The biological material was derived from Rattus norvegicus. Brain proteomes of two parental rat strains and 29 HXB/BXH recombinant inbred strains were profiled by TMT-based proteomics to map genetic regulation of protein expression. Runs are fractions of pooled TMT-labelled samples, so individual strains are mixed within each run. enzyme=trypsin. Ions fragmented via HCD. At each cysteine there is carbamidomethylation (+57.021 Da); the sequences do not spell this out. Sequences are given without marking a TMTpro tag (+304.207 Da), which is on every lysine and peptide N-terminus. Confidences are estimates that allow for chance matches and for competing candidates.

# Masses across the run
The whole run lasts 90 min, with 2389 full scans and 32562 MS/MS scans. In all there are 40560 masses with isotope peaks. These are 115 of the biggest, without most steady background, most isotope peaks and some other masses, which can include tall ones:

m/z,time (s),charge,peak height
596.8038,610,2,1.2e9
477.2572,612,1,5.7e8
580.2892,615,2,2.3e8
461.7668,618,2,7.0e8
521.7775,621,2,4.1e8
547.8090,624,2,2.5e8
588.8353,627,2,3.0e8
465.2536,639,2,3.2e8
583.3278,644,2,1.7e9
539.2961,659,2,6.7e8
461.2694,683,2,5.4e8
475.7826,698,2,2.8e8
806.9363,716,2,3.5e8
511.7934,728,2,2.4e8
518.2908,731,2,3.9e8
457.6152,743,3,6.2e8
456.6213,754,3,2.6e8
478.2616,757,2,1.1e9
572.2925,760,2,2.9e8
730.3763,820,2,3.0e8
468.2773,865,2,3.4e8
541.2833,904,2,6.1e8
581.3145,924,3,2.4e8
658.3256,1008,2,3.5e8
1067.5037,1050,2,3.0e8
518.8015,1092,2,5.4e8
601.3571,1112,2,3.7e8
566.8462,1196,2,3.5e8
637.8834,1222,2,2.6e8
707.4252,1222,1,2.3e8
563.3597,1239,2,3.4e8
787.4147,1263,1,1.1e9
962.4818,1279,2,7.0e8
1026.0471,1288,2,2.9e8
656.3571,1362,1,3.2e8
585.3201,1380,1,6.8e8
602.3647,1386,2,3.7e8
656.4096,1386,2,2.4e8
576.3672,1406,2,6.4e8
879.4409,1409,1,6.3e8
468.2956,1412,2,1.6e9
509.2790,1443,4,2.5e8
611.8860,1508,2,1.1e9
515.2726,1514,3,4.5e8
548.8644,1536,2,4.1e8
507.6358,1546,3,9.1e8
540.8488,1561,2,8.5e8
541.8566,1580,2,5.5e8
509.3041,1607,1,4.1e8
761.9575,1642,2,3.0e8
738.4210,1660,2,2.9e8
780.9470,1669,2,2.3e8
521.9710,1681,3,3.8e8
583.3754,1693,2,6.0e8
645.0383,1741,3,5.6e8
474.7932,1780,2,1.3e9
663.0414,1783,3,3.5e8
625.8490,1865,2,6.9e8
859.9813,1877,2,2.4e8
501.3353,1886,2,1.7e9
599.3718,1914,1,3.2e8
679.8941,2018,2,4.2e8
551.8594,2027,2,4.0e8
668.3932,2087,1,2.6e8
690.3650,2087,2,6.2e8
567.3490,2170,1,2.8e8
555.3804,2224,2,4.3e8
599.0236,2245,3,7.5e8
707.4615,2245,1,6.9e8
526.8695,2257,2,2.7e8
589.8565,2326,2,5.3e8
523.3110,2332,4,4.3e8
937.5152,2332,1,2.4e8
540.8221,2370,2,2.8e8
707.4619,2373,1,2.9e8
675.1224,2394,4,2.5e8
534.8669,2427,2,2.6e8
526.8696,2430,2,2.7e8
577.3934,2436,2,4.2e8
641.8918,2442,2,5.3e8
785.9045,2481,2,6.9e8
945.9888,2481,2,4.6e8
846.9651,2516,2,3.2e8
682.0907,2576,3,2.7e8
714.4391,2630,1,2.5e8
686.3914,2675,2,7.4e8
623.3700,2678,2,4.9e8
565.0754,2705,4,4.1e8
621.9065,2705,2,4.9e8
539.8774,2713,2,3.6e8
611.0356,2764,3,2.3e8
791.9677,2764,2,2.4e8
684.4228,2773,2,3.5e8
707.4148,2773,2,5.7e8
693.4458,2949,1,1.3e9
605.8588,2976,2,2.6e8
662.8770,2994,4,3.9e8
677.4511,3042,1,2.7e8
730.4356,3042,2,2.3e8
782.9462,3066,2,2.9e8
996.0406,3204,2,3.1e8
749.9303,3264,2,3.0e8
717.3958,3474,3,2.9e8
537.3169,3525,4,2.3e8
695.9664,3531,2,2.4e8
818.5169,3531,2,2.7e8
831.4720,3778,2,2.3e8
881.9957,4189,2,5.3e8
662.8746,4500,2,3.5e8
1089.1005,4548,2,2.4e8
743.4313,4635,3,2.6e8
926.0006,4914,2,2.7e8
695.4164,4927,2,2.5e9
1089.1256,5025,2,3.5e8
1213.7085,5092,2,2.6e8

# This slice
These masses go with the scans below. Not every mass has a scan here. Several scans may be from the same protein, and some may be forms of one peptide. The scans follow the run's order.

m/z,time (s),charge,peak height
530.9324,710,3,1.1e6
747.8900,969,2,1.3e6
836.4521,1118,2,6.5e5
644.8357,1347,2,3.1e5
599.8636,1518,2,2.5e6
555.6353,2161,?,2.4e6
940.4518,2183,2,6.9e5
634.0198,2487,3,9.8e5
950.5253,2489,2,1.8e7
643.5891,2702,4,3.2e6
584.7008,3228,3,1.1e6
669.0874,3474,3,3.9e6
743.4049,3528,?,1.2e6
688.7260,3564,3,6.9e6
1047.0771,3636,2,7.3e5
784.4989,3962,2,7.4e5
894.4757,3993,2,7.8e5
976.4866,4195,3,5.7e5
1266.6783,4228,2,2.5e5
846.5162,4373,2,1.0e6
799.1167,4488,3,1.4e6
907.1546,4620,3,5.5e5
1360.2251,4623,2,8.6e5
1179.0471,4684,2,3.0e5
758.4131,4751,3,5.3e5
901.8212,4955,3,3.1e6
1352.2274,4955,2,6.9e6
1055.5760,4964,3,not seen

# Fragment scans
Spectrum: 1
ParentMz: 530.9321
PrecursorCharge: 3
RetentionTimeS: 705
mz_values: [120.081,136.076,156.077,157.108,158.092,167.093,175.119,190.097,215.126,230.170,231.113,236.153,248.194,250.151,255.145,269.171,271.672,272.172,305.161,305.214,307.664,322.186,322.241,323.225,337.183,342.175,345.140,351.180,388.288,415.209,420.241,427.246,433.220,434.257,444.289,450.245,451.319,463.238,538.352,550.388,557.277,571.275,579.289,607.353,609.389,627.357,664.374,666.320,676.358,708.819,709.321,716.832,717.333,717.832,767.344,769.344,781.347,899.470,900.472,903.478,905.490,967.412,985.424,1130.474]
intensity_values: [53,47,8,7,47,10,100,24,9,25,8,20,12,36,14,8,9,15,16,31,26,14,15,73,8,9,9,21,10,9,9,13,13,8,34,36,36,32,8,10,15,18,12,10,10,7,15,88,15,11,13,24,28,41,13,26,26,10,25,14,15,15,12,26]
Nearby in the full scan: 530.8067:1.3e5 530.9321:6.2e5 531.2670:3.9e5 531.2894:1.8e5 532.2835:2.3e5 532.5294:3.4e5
Putative peptide: RYGEDSEQFR
Confidence: 0.99
Other candidates: none close
Protein: Renin receptor (Atp6ap2, Q6AXS4)
Fragment ions: y1 = 175.119, y2 = 322.186, y3 = 450.245, y4 = 579.289, y5 = 666.320, y6 = 781.347, y8 = 967.412, y9 = 1130.474, b5++ = 463.238, b7++ = 571.275, y1-H2O = 157.108, y1-NH3 = 158.092, y2-NH3 = 305.161, y3-NH3 = 433.220, b2-NH3 = 607.353, b3-NH3 = 664.374, internal SEQ = 345.140, immonium F = 120.081, immonium Y = 136.076, intact tag = 305.214

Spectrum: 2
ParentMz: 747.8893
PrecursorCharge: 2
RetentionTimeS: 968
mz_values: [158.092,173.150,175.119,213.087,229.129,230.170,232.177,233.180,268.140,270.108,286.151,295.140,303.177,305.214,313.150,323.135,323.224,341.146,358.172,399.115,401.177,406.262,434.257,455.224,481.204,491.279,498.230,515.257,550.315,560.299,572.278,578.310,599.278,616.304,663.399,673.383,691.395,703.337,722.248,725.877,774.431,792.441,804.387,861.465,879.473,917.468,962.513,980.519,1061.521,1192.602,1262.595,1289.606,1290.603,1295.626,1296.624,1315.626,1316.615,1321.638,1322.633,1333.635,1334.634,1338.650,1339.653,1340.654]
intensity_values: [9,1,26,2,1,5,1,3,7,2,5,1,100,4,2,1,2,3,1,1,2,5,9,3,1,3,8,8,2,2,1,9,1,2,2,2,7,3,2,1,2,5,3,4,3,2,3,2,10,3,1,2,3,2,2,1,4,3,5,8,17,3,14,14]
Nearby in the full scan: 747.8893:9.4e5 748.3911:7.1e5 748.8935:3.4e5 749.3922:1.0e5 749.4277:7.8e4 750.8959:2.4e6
Putative peptide: EGSLTSTPDGAR
Confidence: 0.99
Other candidates: none close
Protein: Brevican core protein (Bcan, P55068)
Fragment ions: y1 = 175.119, y3 = 303.177, y5 = 515.257, y6 = 616.304, y7 = 703.337, y8 = 804.387, y9 = 917.468, y11 = 1061.521, b1 = 434.257, b2 = 491.279, b3 = 578.310, b4 = 691.395, b5 = 792.441, b6 = 879.473, b7 = 980.519, b9 = 1192.602, y1-NH3 = 158.092, y2-NH3 = 229.129, y3-NH3 = 286.151, y4-NH3 = 401.177, y5-NH3 = 498.230, y6-NH3 = 599.278, b3-H2O = 560.299, b4-H2O = 673.383, b5-H2O = 774.431, b6-H2O = 861.465, b7-H2O = 962.513, a1 = 406.262, a3 = 550.315, a4 = 663.399, internal PD = 213.087, internal PDG = 270.108, internal PDGA = 341.146, intact tag = 305.214

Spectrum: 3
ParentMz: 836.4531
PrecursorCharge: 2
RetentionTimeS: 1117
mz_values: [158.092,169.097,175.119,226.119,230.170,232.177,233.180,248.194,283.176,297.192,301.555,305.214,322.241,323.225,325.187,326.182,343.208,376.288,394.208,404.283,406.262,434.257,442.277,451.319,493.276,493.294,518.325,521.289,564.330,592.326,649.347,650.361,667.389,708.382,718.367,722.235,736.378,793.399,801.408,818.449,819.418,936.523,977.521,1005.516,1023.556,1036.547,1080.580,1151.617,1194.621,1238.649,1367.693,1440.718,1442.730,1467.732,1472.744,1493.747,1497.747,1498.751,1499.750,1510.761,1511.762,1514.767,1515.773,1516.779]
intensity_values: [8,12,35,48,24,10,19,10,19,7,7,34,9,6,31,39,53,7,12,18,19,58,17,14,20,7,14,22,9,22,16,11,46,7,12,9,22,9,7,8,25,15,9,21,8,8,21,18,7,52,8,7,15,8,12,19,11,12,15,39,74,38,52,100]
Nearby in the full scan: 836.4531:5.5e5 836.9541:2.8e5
Putative peptide: ESAGSTPAPQVPAR
Confidence: 0.99
Other candidates: none close
Protein: Neuronal tyrosine-phosphorylated phosphoinositide-3-kinase adaptor 1 (Nyap1, D3ZDP7)
Fragment ions: y1 = 175.119, y3 = 343.208, y4 = 442.277, y6 = 667.389, y9 = 936.523, y10 = 1023.556, y11 = 1080.580, y12 = 1151.617, y13 = 1238.649, b1 = 434.257, b2 = 521.289, b3 = 592.326, b4 = 649.347, b5 = 736.378, b8 = 1005.516, y1-NH3 = 158.092, y3-NH3 = 326.182, y6-NH3 = 650.361, y8-NH3 = 818.449, b5-H2O = 718.367, b6-H2O = 819.418, a1 = 406.262, a2 = 493.294, a3 = 564.330, a5 = 708.382, a8 = 977.521, internal PA = 169.097, internal PQ = 226.119, internal PQV = 325.187, internal PAPQ = 394.208, internal PAPQV = 493.276, intact tag = 305.214

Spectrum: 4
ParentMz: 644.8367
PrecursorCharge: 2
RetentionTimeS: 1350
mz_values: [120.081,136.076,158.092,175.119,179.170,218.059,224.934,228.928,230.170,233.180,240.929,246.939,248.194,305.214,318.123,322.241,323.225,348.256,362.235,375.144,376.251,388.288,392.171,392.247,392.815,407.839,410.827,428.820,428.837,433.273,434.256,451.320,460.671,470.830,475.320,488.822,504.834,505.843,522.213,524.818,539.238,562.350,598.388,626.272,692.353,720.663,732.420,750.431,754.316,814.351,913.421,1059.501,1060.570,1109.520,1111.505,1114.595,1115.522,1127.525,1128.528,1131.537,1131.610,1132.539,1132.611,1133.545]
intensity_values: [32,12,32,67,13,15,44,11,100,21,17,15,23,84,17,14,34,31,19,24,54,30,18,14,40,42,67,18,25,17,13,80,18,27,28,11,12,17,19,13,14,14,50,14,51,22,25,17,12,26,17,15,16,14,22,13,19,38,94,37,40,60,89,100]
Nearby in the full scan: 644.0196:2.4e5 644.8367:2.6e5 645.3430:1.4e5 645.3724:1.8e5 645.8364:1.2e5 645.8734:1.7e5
Putative peptide: AVSTSFGCR
Confidence: 0.99
Other candidates: none close
Protein: Disco-interacting protein 2 homolog C (Dip2c, D3ZZB0)
Fragment ions: y1 = 175.119, y3 = 392.171, y4 = 539.238, y5 = 626.272, y7 = 814.351, y8 = 913.421, b1 = 376.251, b2 = 475.320, b3 = 562.350, b5 = 750.431, y1-NH3 = 158.092, y2-NH3 = 318.123, y3-NH3 = 375.144, y4-NH3 = 522.213, b5-H2O = 732.420, a1 = 348.256, immonium F = 120.081, intact tag = 305.214

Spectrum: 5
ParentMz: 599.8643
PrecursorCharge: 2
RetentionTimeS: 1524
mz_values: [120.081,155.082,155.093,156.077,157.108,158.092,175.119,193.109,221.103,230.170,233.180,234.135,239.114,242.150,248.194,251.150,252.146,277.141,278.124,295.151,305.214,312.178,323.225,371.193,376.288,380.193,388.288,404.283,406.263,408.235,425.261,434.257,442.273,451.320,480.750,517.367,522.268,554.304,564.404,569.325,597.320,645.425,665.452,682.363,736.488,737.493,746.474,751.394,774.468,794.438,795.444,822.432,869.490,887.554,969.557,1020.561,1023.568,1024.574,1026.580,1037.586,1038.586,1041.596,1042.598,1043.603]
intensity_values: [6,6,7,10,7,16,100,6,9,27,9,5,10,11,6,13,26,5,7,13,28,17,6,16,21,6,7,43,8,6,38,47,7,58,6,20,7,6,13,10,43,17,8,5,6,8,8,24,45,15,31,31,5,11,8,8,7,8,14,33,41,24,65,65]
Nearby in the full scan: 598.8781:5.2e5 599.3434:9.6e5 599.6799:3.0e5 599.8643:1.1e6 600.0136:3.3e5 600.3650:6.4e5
Putative peptide: VLQEIHR
Confidence: 0.99
Other candidates: none close
Protein: Inactive dipeptidyl peptidase 10 (Dpp10, Q6Q629)
Fragment ions: y1 = 175.119, y2 = 312.178, y3 = 425.261, y4 = 554.304, y5 = 682.363, y6 = 795.444, b1 = 404.283, b2 = 517.367, b3 = 645.425, b4 = 774.468, b5 = 887.554, y1-H2O = 157.108, y1-NH3 = 158.092, y2-NH3 = 295.151, y3-NH3 = 408.235, a1 = 376.288, a4 = 746.474, internal LQE = 371.193, internal EIH = 380.193, intact tag = 305.214

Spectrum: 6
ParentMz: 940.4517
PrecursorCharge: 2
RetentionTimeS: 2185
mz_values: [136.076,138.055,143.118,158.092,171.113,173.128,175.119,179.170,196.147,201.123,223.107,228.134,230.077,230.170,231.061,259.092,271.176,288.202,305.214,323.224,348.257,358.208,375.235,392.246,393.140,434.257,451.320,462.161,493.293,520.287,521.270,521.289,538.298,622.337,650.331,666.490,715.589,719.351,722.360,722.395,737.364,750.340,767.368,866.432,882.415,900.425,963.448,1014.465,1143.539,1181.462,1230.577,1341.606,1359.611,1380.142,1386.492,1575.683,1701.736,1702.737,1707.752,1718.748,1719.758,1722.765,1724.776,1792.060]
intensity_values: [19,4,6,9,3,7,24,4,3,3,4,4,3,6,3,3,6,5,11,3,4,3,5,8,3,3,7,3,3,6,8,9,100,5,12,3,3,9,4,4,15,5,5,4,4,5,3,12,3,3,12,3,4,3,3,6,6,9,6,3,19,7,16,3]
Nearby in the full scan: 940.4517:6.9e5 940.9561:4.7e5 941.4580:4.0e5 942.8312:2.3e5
Putative peptide: SEESYNVNDYSLR
Confidence: 0.99
Other candidates: none close
Protein: Rho guanine nucleotide exchange factor 26 (Arhgef26, D4A1D2)
Fragment ions: y1 = 175.119, y2 = 288.202, y3 = 375.235, y4 = 538.298, y6 = 767.368, y7 = 866.432, y9 = 1143.539, y10 = 1230.577, y11 = 1359.611, b1 = 392.246, b2 = 521.289, b3 = 650.331, b4 = 737.364, b5 = 900.425, b6 = 1014.465, y1-NH3 = 158.092, y2-NH3 = 271.176, y3-NH3 = 358.208, y4-H2O = 520.287, y4-NH3 = 521.270, y6-NH3 = 750.340, y8-NH3 = 963.448, y11-H2O = 1341.606, b4-H2O = 719.351, b5-H2O = 882.415, b11-NH3 = 1575.683, a2 = 493.293, a3 = 622.337, internal SL-CO = 173.128, internal SL = 201.123, internal ND = 230.077, internal EE = 259.092, internal NDY = 393.140, immonium Y = 136.076, intact tag = 305.214

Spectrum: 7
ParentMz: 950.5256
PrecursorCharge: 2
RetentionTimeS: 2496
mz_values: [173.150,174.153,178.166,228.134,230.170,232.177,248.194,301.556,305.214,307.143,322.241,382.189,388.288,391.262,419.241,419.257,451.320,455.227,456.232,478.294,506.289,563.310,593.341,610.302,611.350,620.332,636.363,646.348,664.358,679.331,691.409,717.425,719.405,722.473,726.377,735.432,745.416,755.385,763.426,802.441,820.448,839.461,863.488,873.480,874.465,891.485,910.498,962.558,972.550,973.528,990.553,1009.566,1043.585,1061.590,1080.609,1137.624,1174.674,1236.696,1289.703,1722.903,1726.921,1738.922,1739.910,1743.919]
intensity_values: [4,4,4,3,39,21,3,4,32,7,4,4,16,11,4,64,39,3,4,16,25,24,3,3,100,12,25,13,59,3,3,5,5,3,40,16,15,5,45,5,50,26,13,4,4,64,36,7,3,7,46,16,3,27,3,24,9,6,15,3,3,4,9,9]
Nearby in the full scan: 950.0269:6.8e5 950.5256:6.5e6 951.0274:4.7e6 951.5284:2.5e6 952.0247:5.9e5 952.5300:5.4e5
Putative peptide: NSGTVGAVALDCK
Confidence: 0.99
Other candidates: none close
Protein: Isoaspartyl peptidase/L-asparaginase (Asrgl1, Q8VI04)
Fragment ions: y1 = 451.320, y2 = 611.350, y3 = 726.377, y4 = 839.461, y5 = 910.498, y6 = 1009.566, y7 = 1080.609, y8 = 1137.624, y9 = 1236.696, b1 = 419.257, b2 = 506.289, b3 = 563.310, b4 = 664.358, b5 = 763.426, b6 = 820.448, b7 = 891.485, b8 = 990.553, b9 = 1061.590, b10 = 1174.674, b11 = 1289.703, y2-H2O = 593.341, b4-H2O = 646.348, b5-H2O = 745.416, b6-H2O = 802.441, b7-H2O = 873.480, b7-NH3 = 874.465, b8-H2O = 972.550, b8-NH3 = 973.528, b9-H2O = 1043.585, a1 = 391.262, a2 = 478.294, a4 = 636.363, a5 = 735.432, a7 = 863.488, a8 = 962.558, internal VGA = 228.134, intact tag = 305.214

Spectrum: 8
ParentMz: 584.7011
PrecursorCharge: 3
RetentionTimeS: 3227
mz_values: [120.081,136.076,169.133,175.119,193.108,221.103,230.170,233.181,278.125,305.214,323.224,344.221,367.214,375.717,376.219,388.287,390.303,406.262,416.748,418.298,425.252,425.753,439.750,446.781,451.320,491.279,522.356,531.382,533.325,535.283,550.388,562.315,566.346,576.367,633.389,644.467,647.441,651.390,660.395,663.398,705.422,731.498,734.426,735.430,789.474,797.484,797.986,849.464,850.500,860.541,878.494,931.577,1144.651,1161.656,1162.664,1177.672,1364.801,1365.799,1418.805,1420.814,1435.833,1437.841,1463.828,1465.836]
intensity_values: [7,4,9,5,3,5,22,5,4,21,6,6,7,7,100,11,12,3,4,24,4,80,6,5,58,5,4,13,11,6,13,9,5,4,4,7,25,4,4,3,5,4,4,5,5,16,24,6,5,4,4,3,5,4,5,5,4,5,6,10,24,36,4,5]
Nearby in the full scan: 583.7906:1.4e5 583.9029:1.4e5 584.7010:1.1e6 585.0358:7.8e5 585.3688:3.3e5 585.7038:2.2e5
Putative peptide: ILLSEAVRDK
Confidence: 0.99
Other candidates: none close
Protein: Atlastin-1 (Atl1, Q6PST4)
Fragment ions: y1 = 451.320, y2 = 566.346, y5++ = 446.781, b1 = 418.298, b2 = 531.382, b3 = 644.467, b4 = 731.498, b5 = 860.541, b6 = 931.577, b9++ = 651.390, y3-NH3 = 705.422, a1 = 390.303, intact tag = 305.214

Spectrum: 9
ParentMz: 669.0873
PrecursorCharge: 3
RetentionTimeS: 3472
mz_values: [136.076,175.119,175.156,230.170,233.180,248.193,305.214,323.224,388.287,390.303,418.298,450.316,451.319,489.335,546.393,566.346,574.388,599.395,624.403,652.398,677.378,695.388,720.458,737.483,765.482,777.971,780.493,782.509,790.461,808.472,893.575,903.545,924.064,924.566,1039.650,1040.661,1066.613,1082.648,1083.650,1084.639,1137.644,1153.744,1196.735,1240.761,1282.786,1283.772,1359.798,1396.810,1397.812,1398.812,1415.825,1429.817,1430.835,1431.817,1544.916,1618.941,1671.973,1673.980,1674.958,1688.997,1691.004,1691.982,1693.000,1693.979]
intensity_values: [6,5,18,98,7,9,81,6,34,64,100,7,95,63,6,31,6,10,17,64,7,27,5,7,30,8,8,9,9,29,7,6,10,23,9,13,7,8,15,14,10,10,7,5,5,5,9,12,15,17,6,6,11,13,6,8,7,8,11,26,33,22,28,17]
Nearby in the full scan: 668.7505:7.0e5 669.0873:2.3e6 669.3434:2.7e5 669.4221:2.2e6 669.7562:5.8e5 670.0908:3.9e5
Putative peptide: IAYIKLEDK
Confidence: 0.99
Other candidates: none close
Protein: Adaptin ear-binding coat-associated protein 1 (Necap1, P69682)
Fragment ions: y1 = 451.319, y2 = 566.346, y3 = 695.388, y4 = 808.472, b1 = 418.298, b2 = 489.335, b3 = 652.398, b4 = 765.482, b5++ = 599.395, b7++ = 720.458, b8++ = 777.971, y3-H2O = 677.378, y4-H2O = 790.461, a1 = 390.303, a3 = 624.403, a4 = 737.483, internal IK = 546.393, internal AYIK = 780.493, immonium Y = 136.076, intact tag = 305.214

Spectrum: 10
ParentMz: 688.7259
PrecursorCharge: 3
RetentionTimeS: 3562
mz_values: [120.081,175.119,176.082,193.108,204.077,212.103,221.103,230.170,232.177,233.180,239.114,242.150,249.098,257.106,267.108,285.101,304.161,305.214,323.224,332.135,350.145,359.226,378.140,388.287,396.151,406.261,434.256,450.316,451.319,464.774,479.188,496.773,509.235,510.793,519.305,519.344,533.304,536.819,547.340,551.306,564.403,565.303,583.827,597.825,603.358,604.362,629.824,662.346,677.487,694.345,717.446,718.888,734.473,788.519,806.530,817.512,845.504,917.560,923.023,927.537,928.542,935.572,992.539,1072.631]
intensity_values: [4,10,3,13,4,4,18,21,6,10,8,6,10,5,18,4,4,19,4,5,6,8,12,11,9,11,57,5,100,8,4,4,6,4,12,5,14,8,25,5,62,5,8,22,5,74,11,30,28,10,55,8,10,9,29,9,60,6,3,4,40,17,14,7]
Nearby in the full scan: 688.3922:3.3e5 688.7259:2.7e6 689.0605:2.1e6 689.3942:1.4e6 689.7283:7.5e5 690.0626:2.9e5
Putative peptide: EIGLQM(+15.99)HEELLK
Confidence: 0.99
Other candidates: none close
Protein: SLIT-ROBO Rho GTPase activating protein 3 (Srgap3, A0A8I6GHT9)
Fragment ions: y1 = 451.319, y2 = 564.403, y3 = 677.487, y4 = 806.530, y5 = 935.572, y6 = 1072.631, y6++ = 536.819, b1 = 434.256, b2 = 547.340, b3 = 604.362, b4 = 717.446, b5 = 845.504, b6 = 992.539, b7++ = 565.303, b8++ = 629.824, b9++ = 694.345, y4-H2O = 788.519, y5-H2O = 917.560, b6-CH4SO = 928.542, a1 = 406.261, a2 = 519.344, a5 = 817.512, internal HE-CO = 239.114, internal LQ = 242.150, internal HE-H2O = 249.098, internal M(+15.99)H-CO = 257.106, internal HE = 267.108, internal M(+15.99)H = 285.101, internal HEE-H2O = 378.140, internal HEE = 396.151, internal HEEL = 509.235, intact tag = 305.214

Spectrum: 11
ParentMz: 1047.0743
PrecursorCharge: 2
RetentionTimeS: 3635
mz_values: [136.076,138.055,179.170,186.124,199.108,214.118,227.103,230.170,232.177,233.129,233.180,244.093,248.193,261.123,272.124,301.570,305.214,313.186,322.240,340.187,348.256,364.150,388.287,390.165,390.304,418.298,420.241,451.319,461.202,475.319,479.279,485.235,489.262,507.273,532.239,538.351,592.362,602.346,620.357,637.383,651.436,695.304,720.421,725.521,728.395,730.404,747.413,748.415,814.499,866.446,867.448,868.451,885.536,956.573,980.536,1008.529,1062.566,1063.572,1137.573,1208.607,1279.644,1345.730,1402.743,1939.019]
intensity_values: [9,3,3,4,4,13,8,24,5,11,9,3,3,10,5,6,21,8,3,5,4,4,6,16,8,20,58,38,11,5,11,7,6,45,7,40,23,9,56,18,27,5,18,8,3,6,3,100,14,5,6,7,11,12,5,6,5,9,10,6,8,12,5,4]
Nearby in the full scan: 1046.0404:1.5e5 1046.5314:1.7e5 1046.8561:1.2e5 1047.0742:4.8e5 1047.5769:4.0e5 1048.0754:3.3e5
Putative peptide: DSLQPYEAAYLSK
Confidence: 0.99
Other candidates: none close
Protein: Conserved oligomeric Golgi complex subunit 5 (Cog5, A0A8I6G993)
Fragment ions: y1 = 451.319, y2 = 538.351, y3 = 651.436, y4 = 814.499, y5 = 885.536, y6 = 956.573, y9 = 1345.730, b1 = 420.241, b2 = 507.273, b3 = 620.357, b4 = 748.415, b6 = 1008.529, b7 = 1137.573, b8 = 1208.607, b9 = 1279.644, y10-H2O++ = 728.395, b2-H2O = 489.262, b3-H2O = 602.346, b4-H2O = 730.404, a2 = 479.279, a3 = 592.362, a4 = 720.421, a6 = 980.536, internal PY-CO = 233.129, internal PY = 261.123, internal EAA = 272.124, internal YEA = 364.150, internal PYE = 390.165, internal PYEA = 461.202, internal PYEAA = 532.239, internal PYEAAY = 695.304, immonium Y = 136.076, intact tag = 305.214

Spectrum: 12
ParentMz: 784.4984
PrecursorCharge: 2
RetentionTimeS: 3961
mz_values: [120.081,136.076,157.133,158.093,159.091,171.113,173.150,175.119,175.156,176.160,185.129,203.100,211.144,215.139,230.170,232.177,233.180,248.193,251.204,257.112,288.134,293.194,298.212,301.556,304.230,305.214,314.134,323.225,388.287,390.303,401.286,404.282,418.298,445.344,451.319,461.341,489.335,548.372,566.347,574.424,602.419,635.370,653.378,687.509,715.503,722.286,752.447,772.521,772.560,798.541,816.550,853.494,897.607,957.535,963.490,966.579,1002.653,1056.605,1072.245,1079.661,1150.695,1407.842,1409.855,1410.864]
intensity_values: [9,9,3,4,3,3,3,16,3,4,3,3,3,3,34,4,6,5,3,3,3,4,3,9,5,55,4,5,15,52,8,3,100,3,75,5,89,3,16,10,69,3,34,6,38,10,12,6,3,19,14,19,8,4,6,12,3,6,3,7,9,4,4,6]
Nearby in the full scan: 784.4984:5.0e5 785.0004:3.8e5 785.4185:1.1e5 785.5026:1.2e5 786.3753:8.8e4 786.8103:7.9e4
Putative peptide: IALITVSDK
Confidence: 0.99
Other candidates: none close
Protein: Protocadherin 9 (Pcdh9, A0A8I5ZK96)
Fragment ions: y1 = 451.319, y2 = 566.347, y3 = 653.378, y4 = 752.447, y5 = 853.494, y6 = 966.579, y7 = 1079.661, y8 = 1150.695, b1 = 418.298, b2 = 489.335, b3 = 602.419, b4 = 715.503, b5 = 816.550, b7 = 1002.653, y3-H2O = 635.370, b5-H2O = 798.541, b6-H2O = 897.607, a1 = 390.303, a2 = 461.341, a3 = 574.424, a4 = 687.509, internal AL-CO = 157.133, internal AL = 185.129, internal IT = 215.139, internal ALI = 298.212, intact tag = 305.214

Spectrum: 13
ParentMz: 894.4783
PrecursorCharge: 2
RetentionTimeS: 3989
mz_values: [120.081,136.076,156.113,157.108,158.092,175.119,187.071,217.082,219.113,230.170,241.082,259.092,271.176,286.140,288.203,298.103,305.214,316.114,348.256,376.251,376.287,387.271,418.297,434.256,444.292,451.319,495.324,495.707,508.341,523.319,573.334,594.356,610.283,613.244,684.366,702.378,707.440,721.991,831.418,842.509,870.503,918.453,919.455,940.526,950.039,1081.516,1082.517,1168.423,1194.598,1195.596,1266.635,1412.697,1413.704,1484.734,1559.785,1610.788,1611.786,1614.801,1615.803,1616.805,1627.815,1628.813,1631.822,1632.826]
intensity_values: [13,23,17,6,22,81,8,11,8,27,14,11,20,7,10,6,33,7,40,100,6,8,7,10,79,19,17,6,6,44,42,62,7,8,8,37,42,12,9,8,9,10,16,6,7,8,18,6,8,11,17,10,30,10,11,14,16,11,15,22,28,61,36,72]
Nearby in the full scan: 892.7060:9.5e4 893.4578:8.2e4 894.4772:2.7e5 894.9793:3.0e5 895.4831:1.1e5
Putative peptide: AFALYSEEEGVLR
Confidence: 0.99
Other candidates: none close
Protein: Nidogen-2 (Nid2, B5DFC9)
Fragment ions: y1 = 175.119, y2 = 288.203, y3 = 387.271, y4 = 444.292, y5 = 573.334, y6 = 702.378, y7 = 831.418, y8 = 918.453, y9 = 1081.516, y10 = 1194.598, y12 = 1412.697, b1 = 376.251, b2 = 523.319, b3 = 594.356, b4 = 707.440, b5 = 870.503, y1-H2O = 157.108, y1-NH3 = 158.092, y2-NH3 = 271.176, y6-H2O = 684.366, a1 = 348.256, a2 = 495.324, a5 = 842.509, internal EG = 187.071, internal SE = 217.082, internal FA = 219.113, internal EE-H2O = 241.082, internal EE = 259.092, internal EGV = 286.140, internal EEG-H2O = 298.103, internal EEG = 316.114, immonium F = 120.081, immonium Y = 136.076, intact tag = 305.214, y10 isotope = 1195.596

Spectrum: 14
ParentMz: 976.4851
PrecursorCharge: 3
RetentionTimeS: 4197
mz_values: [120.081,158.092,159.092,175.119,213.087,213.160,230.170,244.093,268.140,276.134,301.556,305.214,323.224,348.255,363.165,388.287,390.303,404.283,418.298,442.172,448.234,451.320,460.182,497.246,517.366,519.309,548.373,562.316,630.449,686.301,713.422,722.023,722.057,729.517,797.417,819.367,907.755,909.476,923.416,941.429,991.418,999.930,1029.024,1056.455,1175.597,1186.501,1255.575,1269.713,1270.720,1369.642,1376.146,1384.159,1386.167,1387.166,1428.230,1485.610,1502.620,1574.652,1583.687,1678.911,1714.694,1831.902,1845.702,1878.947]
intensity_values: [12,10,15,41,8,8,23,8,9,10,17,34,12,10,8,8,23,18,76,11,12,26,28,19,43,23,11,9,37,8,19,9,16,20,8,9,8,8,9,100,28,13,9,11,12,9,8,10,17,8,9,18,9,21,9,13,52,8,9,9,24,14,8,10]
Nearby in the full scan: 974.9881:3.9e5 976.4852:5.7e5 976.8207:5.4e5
Putative peptide: IVIVAEQRPDSTEEDSFQWMSR
Confidence: 0.90
Other candidates: none close
Protein: Disco-interacting protein 2 homolog C (Dip2c, D3ZZB0)
Fragment ions: y1 = 175.119, y7 = 941.429, y8 = 1056.455, y12 = 1502.620, y14 = 1714.694, y16++ = 999.930, y21++ = 1255.575, b1 = 418.298, b2 = 517.366, b3 = 630.449, b4 = 729.517, b10++ = 713.422, y1-NH3 = 158.092, y7-H2O = 923.416, y16-NH3++ = 991.418, b16-NH3++ = 1029.024, a1 = 390.303, internal PD = 213.087, internal VI = 213.160, internal FQ = 276.134, internal SFQ = 363.165, internal QRPD = 497.246, immonium F = 120.081, immonium W = 159.092, intact tag = 305.214

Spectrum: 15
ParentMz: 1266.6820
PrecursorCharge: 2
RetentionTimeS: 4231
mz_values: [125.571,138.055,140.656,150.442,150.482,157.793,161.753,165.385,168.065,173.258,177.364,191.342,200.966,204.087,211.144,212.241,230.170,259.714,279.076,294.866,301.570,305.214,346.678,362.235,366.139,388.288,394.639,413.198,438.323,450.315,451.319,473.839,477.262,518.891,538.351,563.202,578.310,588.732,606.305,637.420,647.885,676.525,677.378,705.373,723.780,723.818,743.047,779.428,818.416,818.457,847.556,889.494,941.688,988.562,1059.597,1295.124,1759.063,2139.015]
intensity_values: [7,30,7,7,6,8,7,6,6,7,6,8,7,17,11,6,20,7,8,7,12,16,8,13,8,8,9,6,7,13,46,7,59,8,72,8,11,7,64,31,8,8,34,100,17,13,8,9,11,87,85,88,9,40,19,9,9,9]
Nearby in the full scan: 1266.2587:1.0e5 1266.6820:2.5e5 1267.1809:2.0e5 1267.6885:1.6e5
Putative peptide: GDEVIAVASM(+15.99)NYDPIVSK
Confidence: 0.99
Other candidates: none close
Protein: Apoptosis-inducing factor 3 (Aifm3, D3ZF03)
Fragment ions: y1 = 451.319, y2 = 538.351, y3 = 637.420, y5 = 847.556, b1 = 362.235, b2 = 477.262, b3 = 606.305, b4 = 705.373, b5 = 818.457, b6 = 889.494, b7 = 988.562, b8 = 1059.597, a3 = 578.310, a4 = 677.378, internal PI = 211.144, intact tag = 305.214

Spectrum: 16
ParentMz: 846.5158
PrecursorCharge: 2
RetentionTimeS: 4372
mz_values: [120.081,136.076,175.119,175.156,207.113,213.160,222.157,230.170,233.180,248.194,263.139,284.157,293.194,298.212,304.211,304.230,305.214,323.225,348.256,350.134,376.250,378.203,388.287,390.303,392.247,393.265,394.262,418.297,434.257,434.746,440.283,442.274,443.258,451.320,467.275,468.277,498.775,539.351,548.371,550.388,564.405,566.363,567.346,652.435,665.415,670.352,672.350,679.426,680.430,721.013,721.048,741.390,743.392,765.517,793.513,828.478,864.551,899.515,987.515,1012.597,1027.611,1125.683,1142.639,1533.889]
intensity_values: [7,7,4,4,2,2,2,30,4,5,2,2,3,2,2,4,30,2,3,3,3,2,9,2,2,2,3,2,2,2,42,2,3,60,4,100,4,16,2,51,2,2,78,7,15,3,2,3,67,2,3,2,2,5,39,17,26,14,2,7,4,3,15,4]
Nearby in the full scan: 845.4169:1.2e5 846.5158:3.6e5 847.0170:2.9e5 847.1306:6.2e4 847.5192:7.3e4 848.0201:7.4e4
Putative peptide: YVLLAYDVK
Confidence: 0.99
Other candidates: none close
Protein: Inactive dipeptidyl peptidase 10 (Dpp10, Q6Q629)
Fragment ions: y1 = 451.320, y2 = 550.388, y3 = 665.415, y4 = 828.478, y5 = 899.515, y6 = 1012.597, y7 = 1125.683, b1 = 468.277, b2 = 567.346, b3 = 680.430, b4 = 793.513, b5 = 864.551, b6 = 1027.611, b7 = 1142.639, a1 = 440.283, a2 = 539.351, a3 = 652.435, a4 = 765.517, internal VL = 213.160, internal LLA = 298.212, internal AYD = 350.134, immonium Y = 136.076, intact tag = 305.214

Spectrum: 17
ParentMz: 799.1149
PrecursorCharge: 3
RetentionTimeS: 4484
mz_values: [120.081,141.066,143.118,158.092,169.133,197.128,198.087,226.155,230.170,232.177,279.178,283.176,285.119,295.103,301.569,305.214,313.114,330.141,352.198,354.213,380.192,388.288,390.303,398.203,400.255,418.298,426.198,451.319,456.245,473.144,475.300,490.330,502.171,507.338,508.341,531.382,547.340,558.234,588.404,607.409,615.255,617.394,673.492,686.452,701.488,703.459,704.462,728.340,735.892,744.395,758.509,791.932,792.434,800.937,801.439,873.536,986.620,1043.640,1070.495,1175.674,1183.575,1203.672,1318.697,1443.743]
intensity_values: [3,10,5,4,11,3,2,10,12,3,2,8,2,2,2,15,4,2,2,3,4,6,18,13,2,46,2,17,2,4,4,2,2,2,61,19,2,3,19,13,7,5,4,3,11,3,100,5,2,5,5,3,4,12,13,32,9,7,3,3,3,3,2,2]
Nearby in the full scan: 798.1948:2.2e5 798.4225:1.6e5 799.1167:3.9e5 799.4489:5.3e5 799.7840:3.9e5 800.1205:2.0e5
Putative peptide: ILGLGDLGCNGM(+15.99)GIPVGK
Confidence: 0.99
Other candidates: none close
Protein: NADP-dependent malic enzyme (Me1, P13697)
Fragment ions: y1 = 451.319, y2 = 508.341, y3 = 607.409, y4 = 704.462, b1 = 418.298, b2 = 531.382, b3 = 588.404, b4 = 701.488, b5 = 758.509, b6 = 873.536, b7 = 986.620, b8 = 1043.640, b9 = 1203.672, y2-H2O = 490.330, y4-H2O = 686.452, a1 = 390.303, a4 = 673.492, a9 = 1175.674, internal PV-CO = 169.133, internal PV = 197.128, intact tag = 305.214

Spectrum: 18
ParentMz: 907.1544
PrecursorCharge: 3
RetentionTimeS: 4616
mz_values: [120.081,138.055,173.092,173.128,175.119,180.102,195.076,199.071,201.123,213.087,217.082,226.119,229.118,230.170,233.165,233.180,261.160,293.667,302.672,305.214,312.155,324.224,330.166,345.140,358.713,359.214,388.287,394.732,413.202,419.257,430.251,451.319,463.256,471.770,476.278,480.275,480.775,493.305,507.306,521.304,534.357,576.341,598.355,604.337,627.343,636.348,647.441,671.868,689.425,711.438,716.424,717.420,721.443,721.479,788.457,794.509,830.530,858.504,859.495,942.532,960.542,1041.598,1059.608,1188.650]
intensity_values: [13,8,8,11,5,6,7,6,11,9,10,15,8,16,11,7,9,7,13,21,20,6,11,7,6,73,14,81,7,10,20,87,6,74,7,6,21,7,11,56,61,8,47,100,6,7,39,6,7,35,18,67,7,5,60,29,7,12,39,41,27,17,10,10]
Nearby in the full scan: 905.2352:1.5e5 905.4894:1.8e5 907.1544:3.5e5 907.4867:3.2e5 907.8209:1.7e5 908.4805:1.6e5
Putative peptide: NGQLAATVETAGDSELFLM(+15.99)K
Confidence: 0.99
Other candidates: none close
Protein: Fascin (Fscn1, P85845)
Fragment ions: y1 = 451.319, y2 = 598.355, y3 = 711.438, y4 = 858.504, b1 = 419.257, b2 = 476.278, b3 = 604.337, b4 = 717.420, b5 = 788.457, b6 = 859.495, b7 = 960.542, b8 = 1059.608, b9 = 1188.650, y2-CH4SO = 534.357, y3-CH4SO = 647.441, y4-CH4SO = 794.509, b7-H2O = 942.532, b8-H2O = 1041.598, a3 = 576.341, a4 = 689.425, internal AT = 173.092, internal TV-CO = 173.128, internal SE-H2O = 199.071, internal TV = 201.123, internal SE = 217.082, internal VE = 229.118, internal LF-CO = 233.165, internal LF = 261.160, internal TVE-H2O = 312.155, internal TVE = 330.166, internal TAGD = 345.140, immonium F = 120.081, intact tag = 305.214

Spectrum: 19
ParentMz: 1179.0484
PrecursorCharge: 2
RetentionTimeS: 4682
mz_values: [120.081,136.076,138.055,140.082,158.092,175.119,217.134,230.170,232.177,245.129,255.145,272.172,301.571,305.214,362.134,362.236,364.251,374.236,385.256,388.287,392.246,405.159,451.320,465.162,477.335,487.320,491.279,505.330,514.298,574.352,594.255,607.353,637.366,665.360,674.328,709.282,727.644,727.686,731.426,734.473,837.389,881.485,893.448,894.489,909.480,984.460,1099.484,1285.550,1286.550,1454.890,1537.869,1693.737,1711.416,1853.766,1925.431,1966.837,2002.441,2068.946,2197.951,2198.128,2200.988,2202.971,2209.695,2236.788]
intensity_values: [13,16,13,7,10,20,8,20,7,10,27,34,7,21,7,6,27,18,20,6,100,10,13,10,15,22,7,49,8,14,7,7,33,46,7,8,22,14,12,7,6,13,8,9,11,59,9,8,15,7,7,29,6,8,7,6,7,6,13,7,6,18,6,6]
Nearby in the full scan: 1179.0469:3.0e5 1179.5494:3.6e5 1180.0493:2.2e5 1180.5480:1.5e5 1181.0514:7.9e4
Putative peptide: SLCPFYGEDFYCEIPR
Confidence: 0.99
Other candidates: none close
Protein: Ras GTPase-activating protein 3 (Rasa3, Q9QYJ2)
Fragment ions: y1 = 175.119, y2 = 272.172, y3 = 385.256, y4 = 514.298, y5 = 674.328, y6 = 837.389, y7 = 984.460, y8 = 1099.484, y10 = 1285.550, b1 = 392.246, b2 = 505.330, b3 = 665.360, b5 = 909.480, y1-NH3 = 158.092, y2-NH3 = 255.145, b2-H2O = 487.320, a1 = 364.251, a2 = 477.335, a3 = 637.366, a5 = 881.485, internal PF-CO = 217.134, internal PF = 245.129, internal CPF = 405.159, internal YGED = 465.162, internal PFYGE = 594.255, internal PFYGED = 709.282, immonium F = 120.081, immonium Y = 136.076, intact tag = 305.214

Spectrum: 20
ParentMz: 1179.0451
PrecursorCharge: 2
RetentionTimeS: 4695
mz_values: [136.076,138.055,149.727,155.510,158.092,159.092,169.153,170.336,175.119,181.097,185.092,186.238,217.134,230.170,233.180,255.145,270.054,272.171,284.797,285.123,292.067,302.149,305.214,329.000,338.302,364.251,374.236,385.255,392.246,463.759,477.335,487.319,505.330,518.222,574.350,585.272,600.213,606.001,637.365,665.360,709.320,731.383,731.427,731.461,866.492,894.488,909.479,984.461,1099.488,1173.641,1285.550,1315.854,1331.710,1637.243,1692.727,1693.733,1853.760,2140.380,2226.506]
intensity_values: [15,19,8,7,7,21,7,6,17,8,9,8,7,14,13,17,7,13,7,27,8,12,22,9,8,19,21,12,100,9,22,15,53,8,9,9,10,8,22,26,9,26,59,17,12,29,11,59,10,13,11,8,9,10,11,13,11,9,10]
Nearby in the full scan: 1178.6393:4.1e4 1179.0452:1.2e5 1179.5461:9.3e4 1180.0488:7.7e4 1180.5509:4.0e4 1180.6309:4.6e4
Same precursor as scan 19 and at about the same time. The peaks in common include scan 19's b3, b5, y1, y2, y3, y7, y8 and y10.
Putative peptide: SLCPFYGEDFYCEIPR
Confidence: 0.99
Other candidates: none close
Protein: Ras GTPase-activating protein 3 (Rasa3, Q9QYJ2)
Fragment ions: y1 = 175.119, y2 = 272.171, y3 = 385.255, y7 = 984.461, y8 = 1099.488, y10 = 1285.550, y13 = 1692.727, b1 = 392.246, b2 = 505.330, b3 = 665.360, b5 = 909.479, y1-NH3 = 158.092, y2-NH3 = 255.145, b2-H2O = 487.319, a1 = 364.251, a2 = 477.335, a3 = 637.365, internal FYCE = 600.213, immonium Y = 136.076, intact tag = 305.214, y13 isotope = 1693.733

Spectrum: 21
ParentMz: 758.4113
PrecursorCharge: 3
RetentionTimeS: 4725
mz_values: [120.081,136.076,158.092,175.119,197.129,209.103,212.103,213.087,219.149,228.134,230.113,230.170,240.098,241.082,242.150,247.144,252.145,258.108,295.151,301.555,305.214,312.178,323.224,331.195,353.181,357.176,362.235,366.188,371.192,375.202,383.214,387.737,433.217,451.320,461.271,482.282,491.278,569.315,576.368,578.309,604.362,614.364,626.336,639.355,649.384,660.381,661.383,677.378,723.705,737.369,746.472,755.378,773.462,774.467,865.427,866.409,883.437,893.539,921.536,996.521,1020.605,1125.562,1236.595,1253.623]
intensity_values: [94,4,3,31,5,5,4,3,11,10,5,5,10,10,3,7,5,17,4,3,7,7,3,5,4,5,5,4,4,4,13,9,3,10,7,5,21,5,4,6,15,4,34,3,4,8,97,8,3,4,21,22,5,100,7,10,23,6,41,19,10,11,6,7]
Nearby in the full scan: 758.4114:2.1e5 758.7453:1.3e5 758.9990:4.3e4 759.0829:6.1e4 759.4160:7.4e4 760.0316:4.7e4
Putative peptide: GELGIFVQEIQEGSVAHR
Confidence: 0.99
Other candidates: none close
Protein: Multiple PDZ domain protein (Mpdz, O55164)
Fragment ions: y1 = 175.119, y2 = 312.178, y3 = 383.214, y4 = 482.282, y5 = 569.315, y6 = 626.336, y7 = 755.378, y8 = 883.437, y9 = 996.521, y10 = 1125.562, y11 = 1253.623, b1 = 362.235, b2 = 491.278, b3 = 604.362, b4 = 661.383, b5 = 774.467, b6 = 921.536, b7 = 1020.605, y1-NH3 = 158.092, y2-NH3 = 295.151, y3-NH3 = 366.188, y7-H2O = 737.369, y8-H2O = 865.427, y8-NH3 = 866.409, y8-H2O++ = 433.217, y11-NH3 = 1236.595, a3 = 576.368, a5 = 746.472, a6 = 893.539, internal AH = 209.103, internal FV-CO = 219.149, internal VQ = 228.134, internal QE-CO = 230.113, internal QE-H2O = 240.098, internal IQ = 242.150, internal FV = 247.144, internal QE = 258.108, internal QEI-H2O = 353.181, internal VQE = 357.176, internal QEI = 371.192, internal FVQ = 375.202, immonium F = 120.081, intact tag = 305.214

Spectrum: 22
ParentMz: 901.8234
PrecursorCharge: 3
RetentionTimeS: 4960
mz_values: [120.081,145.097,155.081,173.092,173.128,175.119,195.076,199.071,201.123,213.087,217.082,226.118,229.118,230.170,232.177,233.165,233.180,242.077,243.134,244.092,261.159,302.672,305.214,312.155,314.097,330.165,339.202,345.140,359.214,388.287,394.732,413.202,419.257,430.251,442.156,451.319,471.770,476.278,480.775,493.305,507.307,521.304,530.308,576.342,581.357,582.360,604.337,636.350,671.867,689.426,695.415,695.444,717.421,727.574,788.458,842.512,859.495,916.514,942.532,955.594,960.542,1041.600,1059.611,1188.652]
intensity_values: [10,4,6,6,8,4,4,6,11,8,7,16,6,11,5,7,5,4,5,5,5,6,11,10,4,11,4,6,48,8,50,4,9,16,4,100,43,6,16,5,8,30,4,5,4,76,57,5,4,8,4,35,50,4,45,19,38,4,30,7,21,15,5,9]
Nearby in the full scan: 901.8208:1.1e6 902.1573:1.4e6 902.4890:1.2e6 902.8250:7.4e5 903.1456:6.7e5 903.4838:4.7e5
Relative to scan 18, the neutral mass is about 15.99 Da lighter. The peaks in common include that scan's b3, b4, b5, b6, b7, b8, b9 and y1. Moved by the same mass: scan 18's y2 to 582.360, y3 to 695.444, y4 to 842.512.
Putative peptide: NGQLAATVETAGDSELFLMK
Confidence: 0.99
Other candidates: none close
Protein: Fascin (Fscn1, P85845)
Fragment ions: y1 = 451.319, y2 = 582.360, y3 = 695.444, y4 = 842.512, y5 = 955.594, b1 = 419.257, b2 = 476.278, b3 = 604.337, b4 = 717.421, b5 = 788.458, b6 = 859.495, b7 = 960.542, b8 = 1059.611, b9 = 1188.652, b7-H2O = 942.532, b8-H2O = 1041.600, a3 = 576.342, a4 = 689.426, internal AT-CO = 145.097, internal AT-H2O = 155.081, internal AT = 173.092, internal TV-CO = 173.128, internal SE-H2O = 199.071, internal TV = 201.123, internal SE = 217.082, internal VE = 229.118, internal LF-CO = 233.165, internal EL = 243.134, internal AGD = 244.092, internal LF = 261.159, internal TVE-H2O = 312.155, internal TVE = 330.165, internal TAGD = 345.140, immonium F = 120.081, intact tag = 305.214

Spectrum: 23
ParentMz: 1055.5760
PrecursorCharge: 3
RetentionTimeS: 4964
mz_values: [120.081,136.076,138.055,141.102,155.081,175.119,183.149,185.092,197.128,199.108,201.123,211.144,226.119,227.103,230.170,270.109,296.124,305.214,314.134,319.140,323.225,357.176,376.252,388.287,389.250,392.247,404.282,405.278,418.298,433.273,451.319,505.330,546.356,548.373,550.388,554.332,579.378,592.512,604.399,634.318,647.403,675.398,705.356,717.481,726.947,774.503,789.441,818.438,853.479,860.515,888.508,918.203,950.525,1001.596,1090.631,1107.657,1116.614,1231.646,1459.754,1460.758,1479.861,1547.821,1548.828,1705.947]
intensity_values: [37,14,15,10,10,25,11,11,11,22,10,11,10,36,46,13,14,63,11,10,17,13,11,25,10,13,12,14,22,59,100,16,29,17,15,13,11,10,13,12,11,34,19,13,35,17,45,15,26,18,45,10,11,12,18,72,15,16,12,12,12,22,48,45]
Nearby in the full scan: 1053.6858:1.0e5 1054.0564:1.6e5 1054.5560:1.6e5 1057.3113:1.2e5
Putative peptide: QLENVLDDLDPESATLPAGFRQK
Confidence: 0.99
Other candidates: none close
Protein: Tropomodulin-2 (Tmod2, P70566)
Fragment ions: y1 = 451.319, y2 = 579.378, y7 = 1107.657, y7++ = 554.332, y11 = 1479.861, y13 = 1705.947, y13++ = 853.479, b1 = 433.273, b2 = 546.356, b3 = 675.398, b4 = 789.441, b5 = 888.508, b6 = 1001.596, b7 = 1116.614, b8 = 1231.646, b10 = 1459.754, y7-NH3 = 1090.631, a1 = 405.278, a3 = 647.403, a5 = 860.515, internal LP-CO = 183.149, internal PE-CO = 199.108, internal LP = 211.144, internal PAG = 226.119, internal PE = 227.103, internal PES-H2O = 296.124, internal PES = 314.134, internal LEN = 357.176, immonium F = 120.081, intact tag = 305.214, b10 isotope = 1460.758

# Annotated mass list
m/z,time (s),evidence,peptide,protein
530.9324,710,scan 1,RYGEDSEQFR,Atp6ap2
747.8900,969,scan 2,EGSLTSTPDGAR,Bcan
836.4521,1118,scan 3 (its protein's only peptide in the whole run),ESAGSTPAPQVPAR,Nyap1 (rests on one peptide)
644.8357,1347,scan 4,AVSTSFGCR,Dip2c
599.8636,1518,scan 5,VLQEIHR,Dpp10
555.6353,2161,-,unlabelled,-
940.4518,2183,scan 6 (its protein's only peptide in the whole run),SEESYNVNDYSLR,Arhgef26 (rests on one peptide)
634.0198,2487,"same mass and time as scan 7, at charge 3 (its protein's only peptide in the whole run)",NSGTVGAVALDCK,Asrgl1 (rests on one peptide)
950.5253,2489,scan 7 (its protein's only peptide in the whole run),NSGTVGAVALDCK,Asrgl1 (rests on one peptide)
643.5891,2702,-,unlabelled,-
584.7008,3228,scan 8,ILLSEAVRDK,Atl1
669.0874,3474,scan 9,IAYIKLEDK,Necap1
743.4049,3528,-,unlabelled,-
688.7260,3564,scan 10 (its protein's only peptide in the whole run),EIGLQM(+15.99)HEELLK,Srgap3 (rests on one peptide)
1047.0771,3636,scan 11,DSLQPYEAAYLSK,Cog5
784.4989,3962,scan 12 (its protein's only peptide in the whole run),IALITVSDK,Pcdh9 (rests on one peptide)
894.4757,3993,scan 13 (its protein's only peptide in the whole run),AFALYSEEEGVLR,Nid2 (rests on one peptide)
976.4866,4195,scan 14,IVIVAEQRPDSTEEDSFQWMSR,Dip2c
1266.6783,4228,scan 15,GDEVIAVASM(+15.99)NYDPIVSK,Aifm3
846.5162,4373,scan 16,YVLLAYDVK,Dpp10
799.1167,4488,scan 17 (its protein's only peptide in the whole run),ILGLGDLGCNGM(+15.99)GIPVGK,Me1 (rests on one peptide)
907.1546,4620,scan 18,NGQLAATVETAGDSELFLM(+15.99)K,Fscn1
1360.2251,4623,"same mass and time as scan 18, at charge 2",NGQLAATVETAGDSELFLM(+15.99)K,Fscn1
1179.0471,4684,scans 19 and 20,SLCPFYGEDFYCEIPR,Rasa3
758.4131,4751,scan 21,GELGIFVQEIQEGSVAHR,Mpdz
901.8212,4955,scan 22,NGQLAATVETAGDSELFLMK,Fscn1
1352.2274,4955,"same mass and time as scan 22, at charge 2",NGQLAATVETAGDSELFLMK,Fscn1
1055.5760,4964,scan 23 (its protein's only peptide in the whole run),QLENVLDDLDPESATLPAGFRQK,Tmod2 (rests on one peptide)

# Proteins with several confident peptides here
- Scans 4 and 14: 2 peptides of Disco-interacting protein 2 homolog C (Dip2c, D3ZZB0). These scans cover residues 896-917 and 1352-1360 of its 1616 residues.
- Scans 5 and 16: 2 peptides of Inactive dipeptidyl peptidase 10 (Dpp10, Q6Q629). These scans cover residues 138-146 and 611-617 of its 796 residues.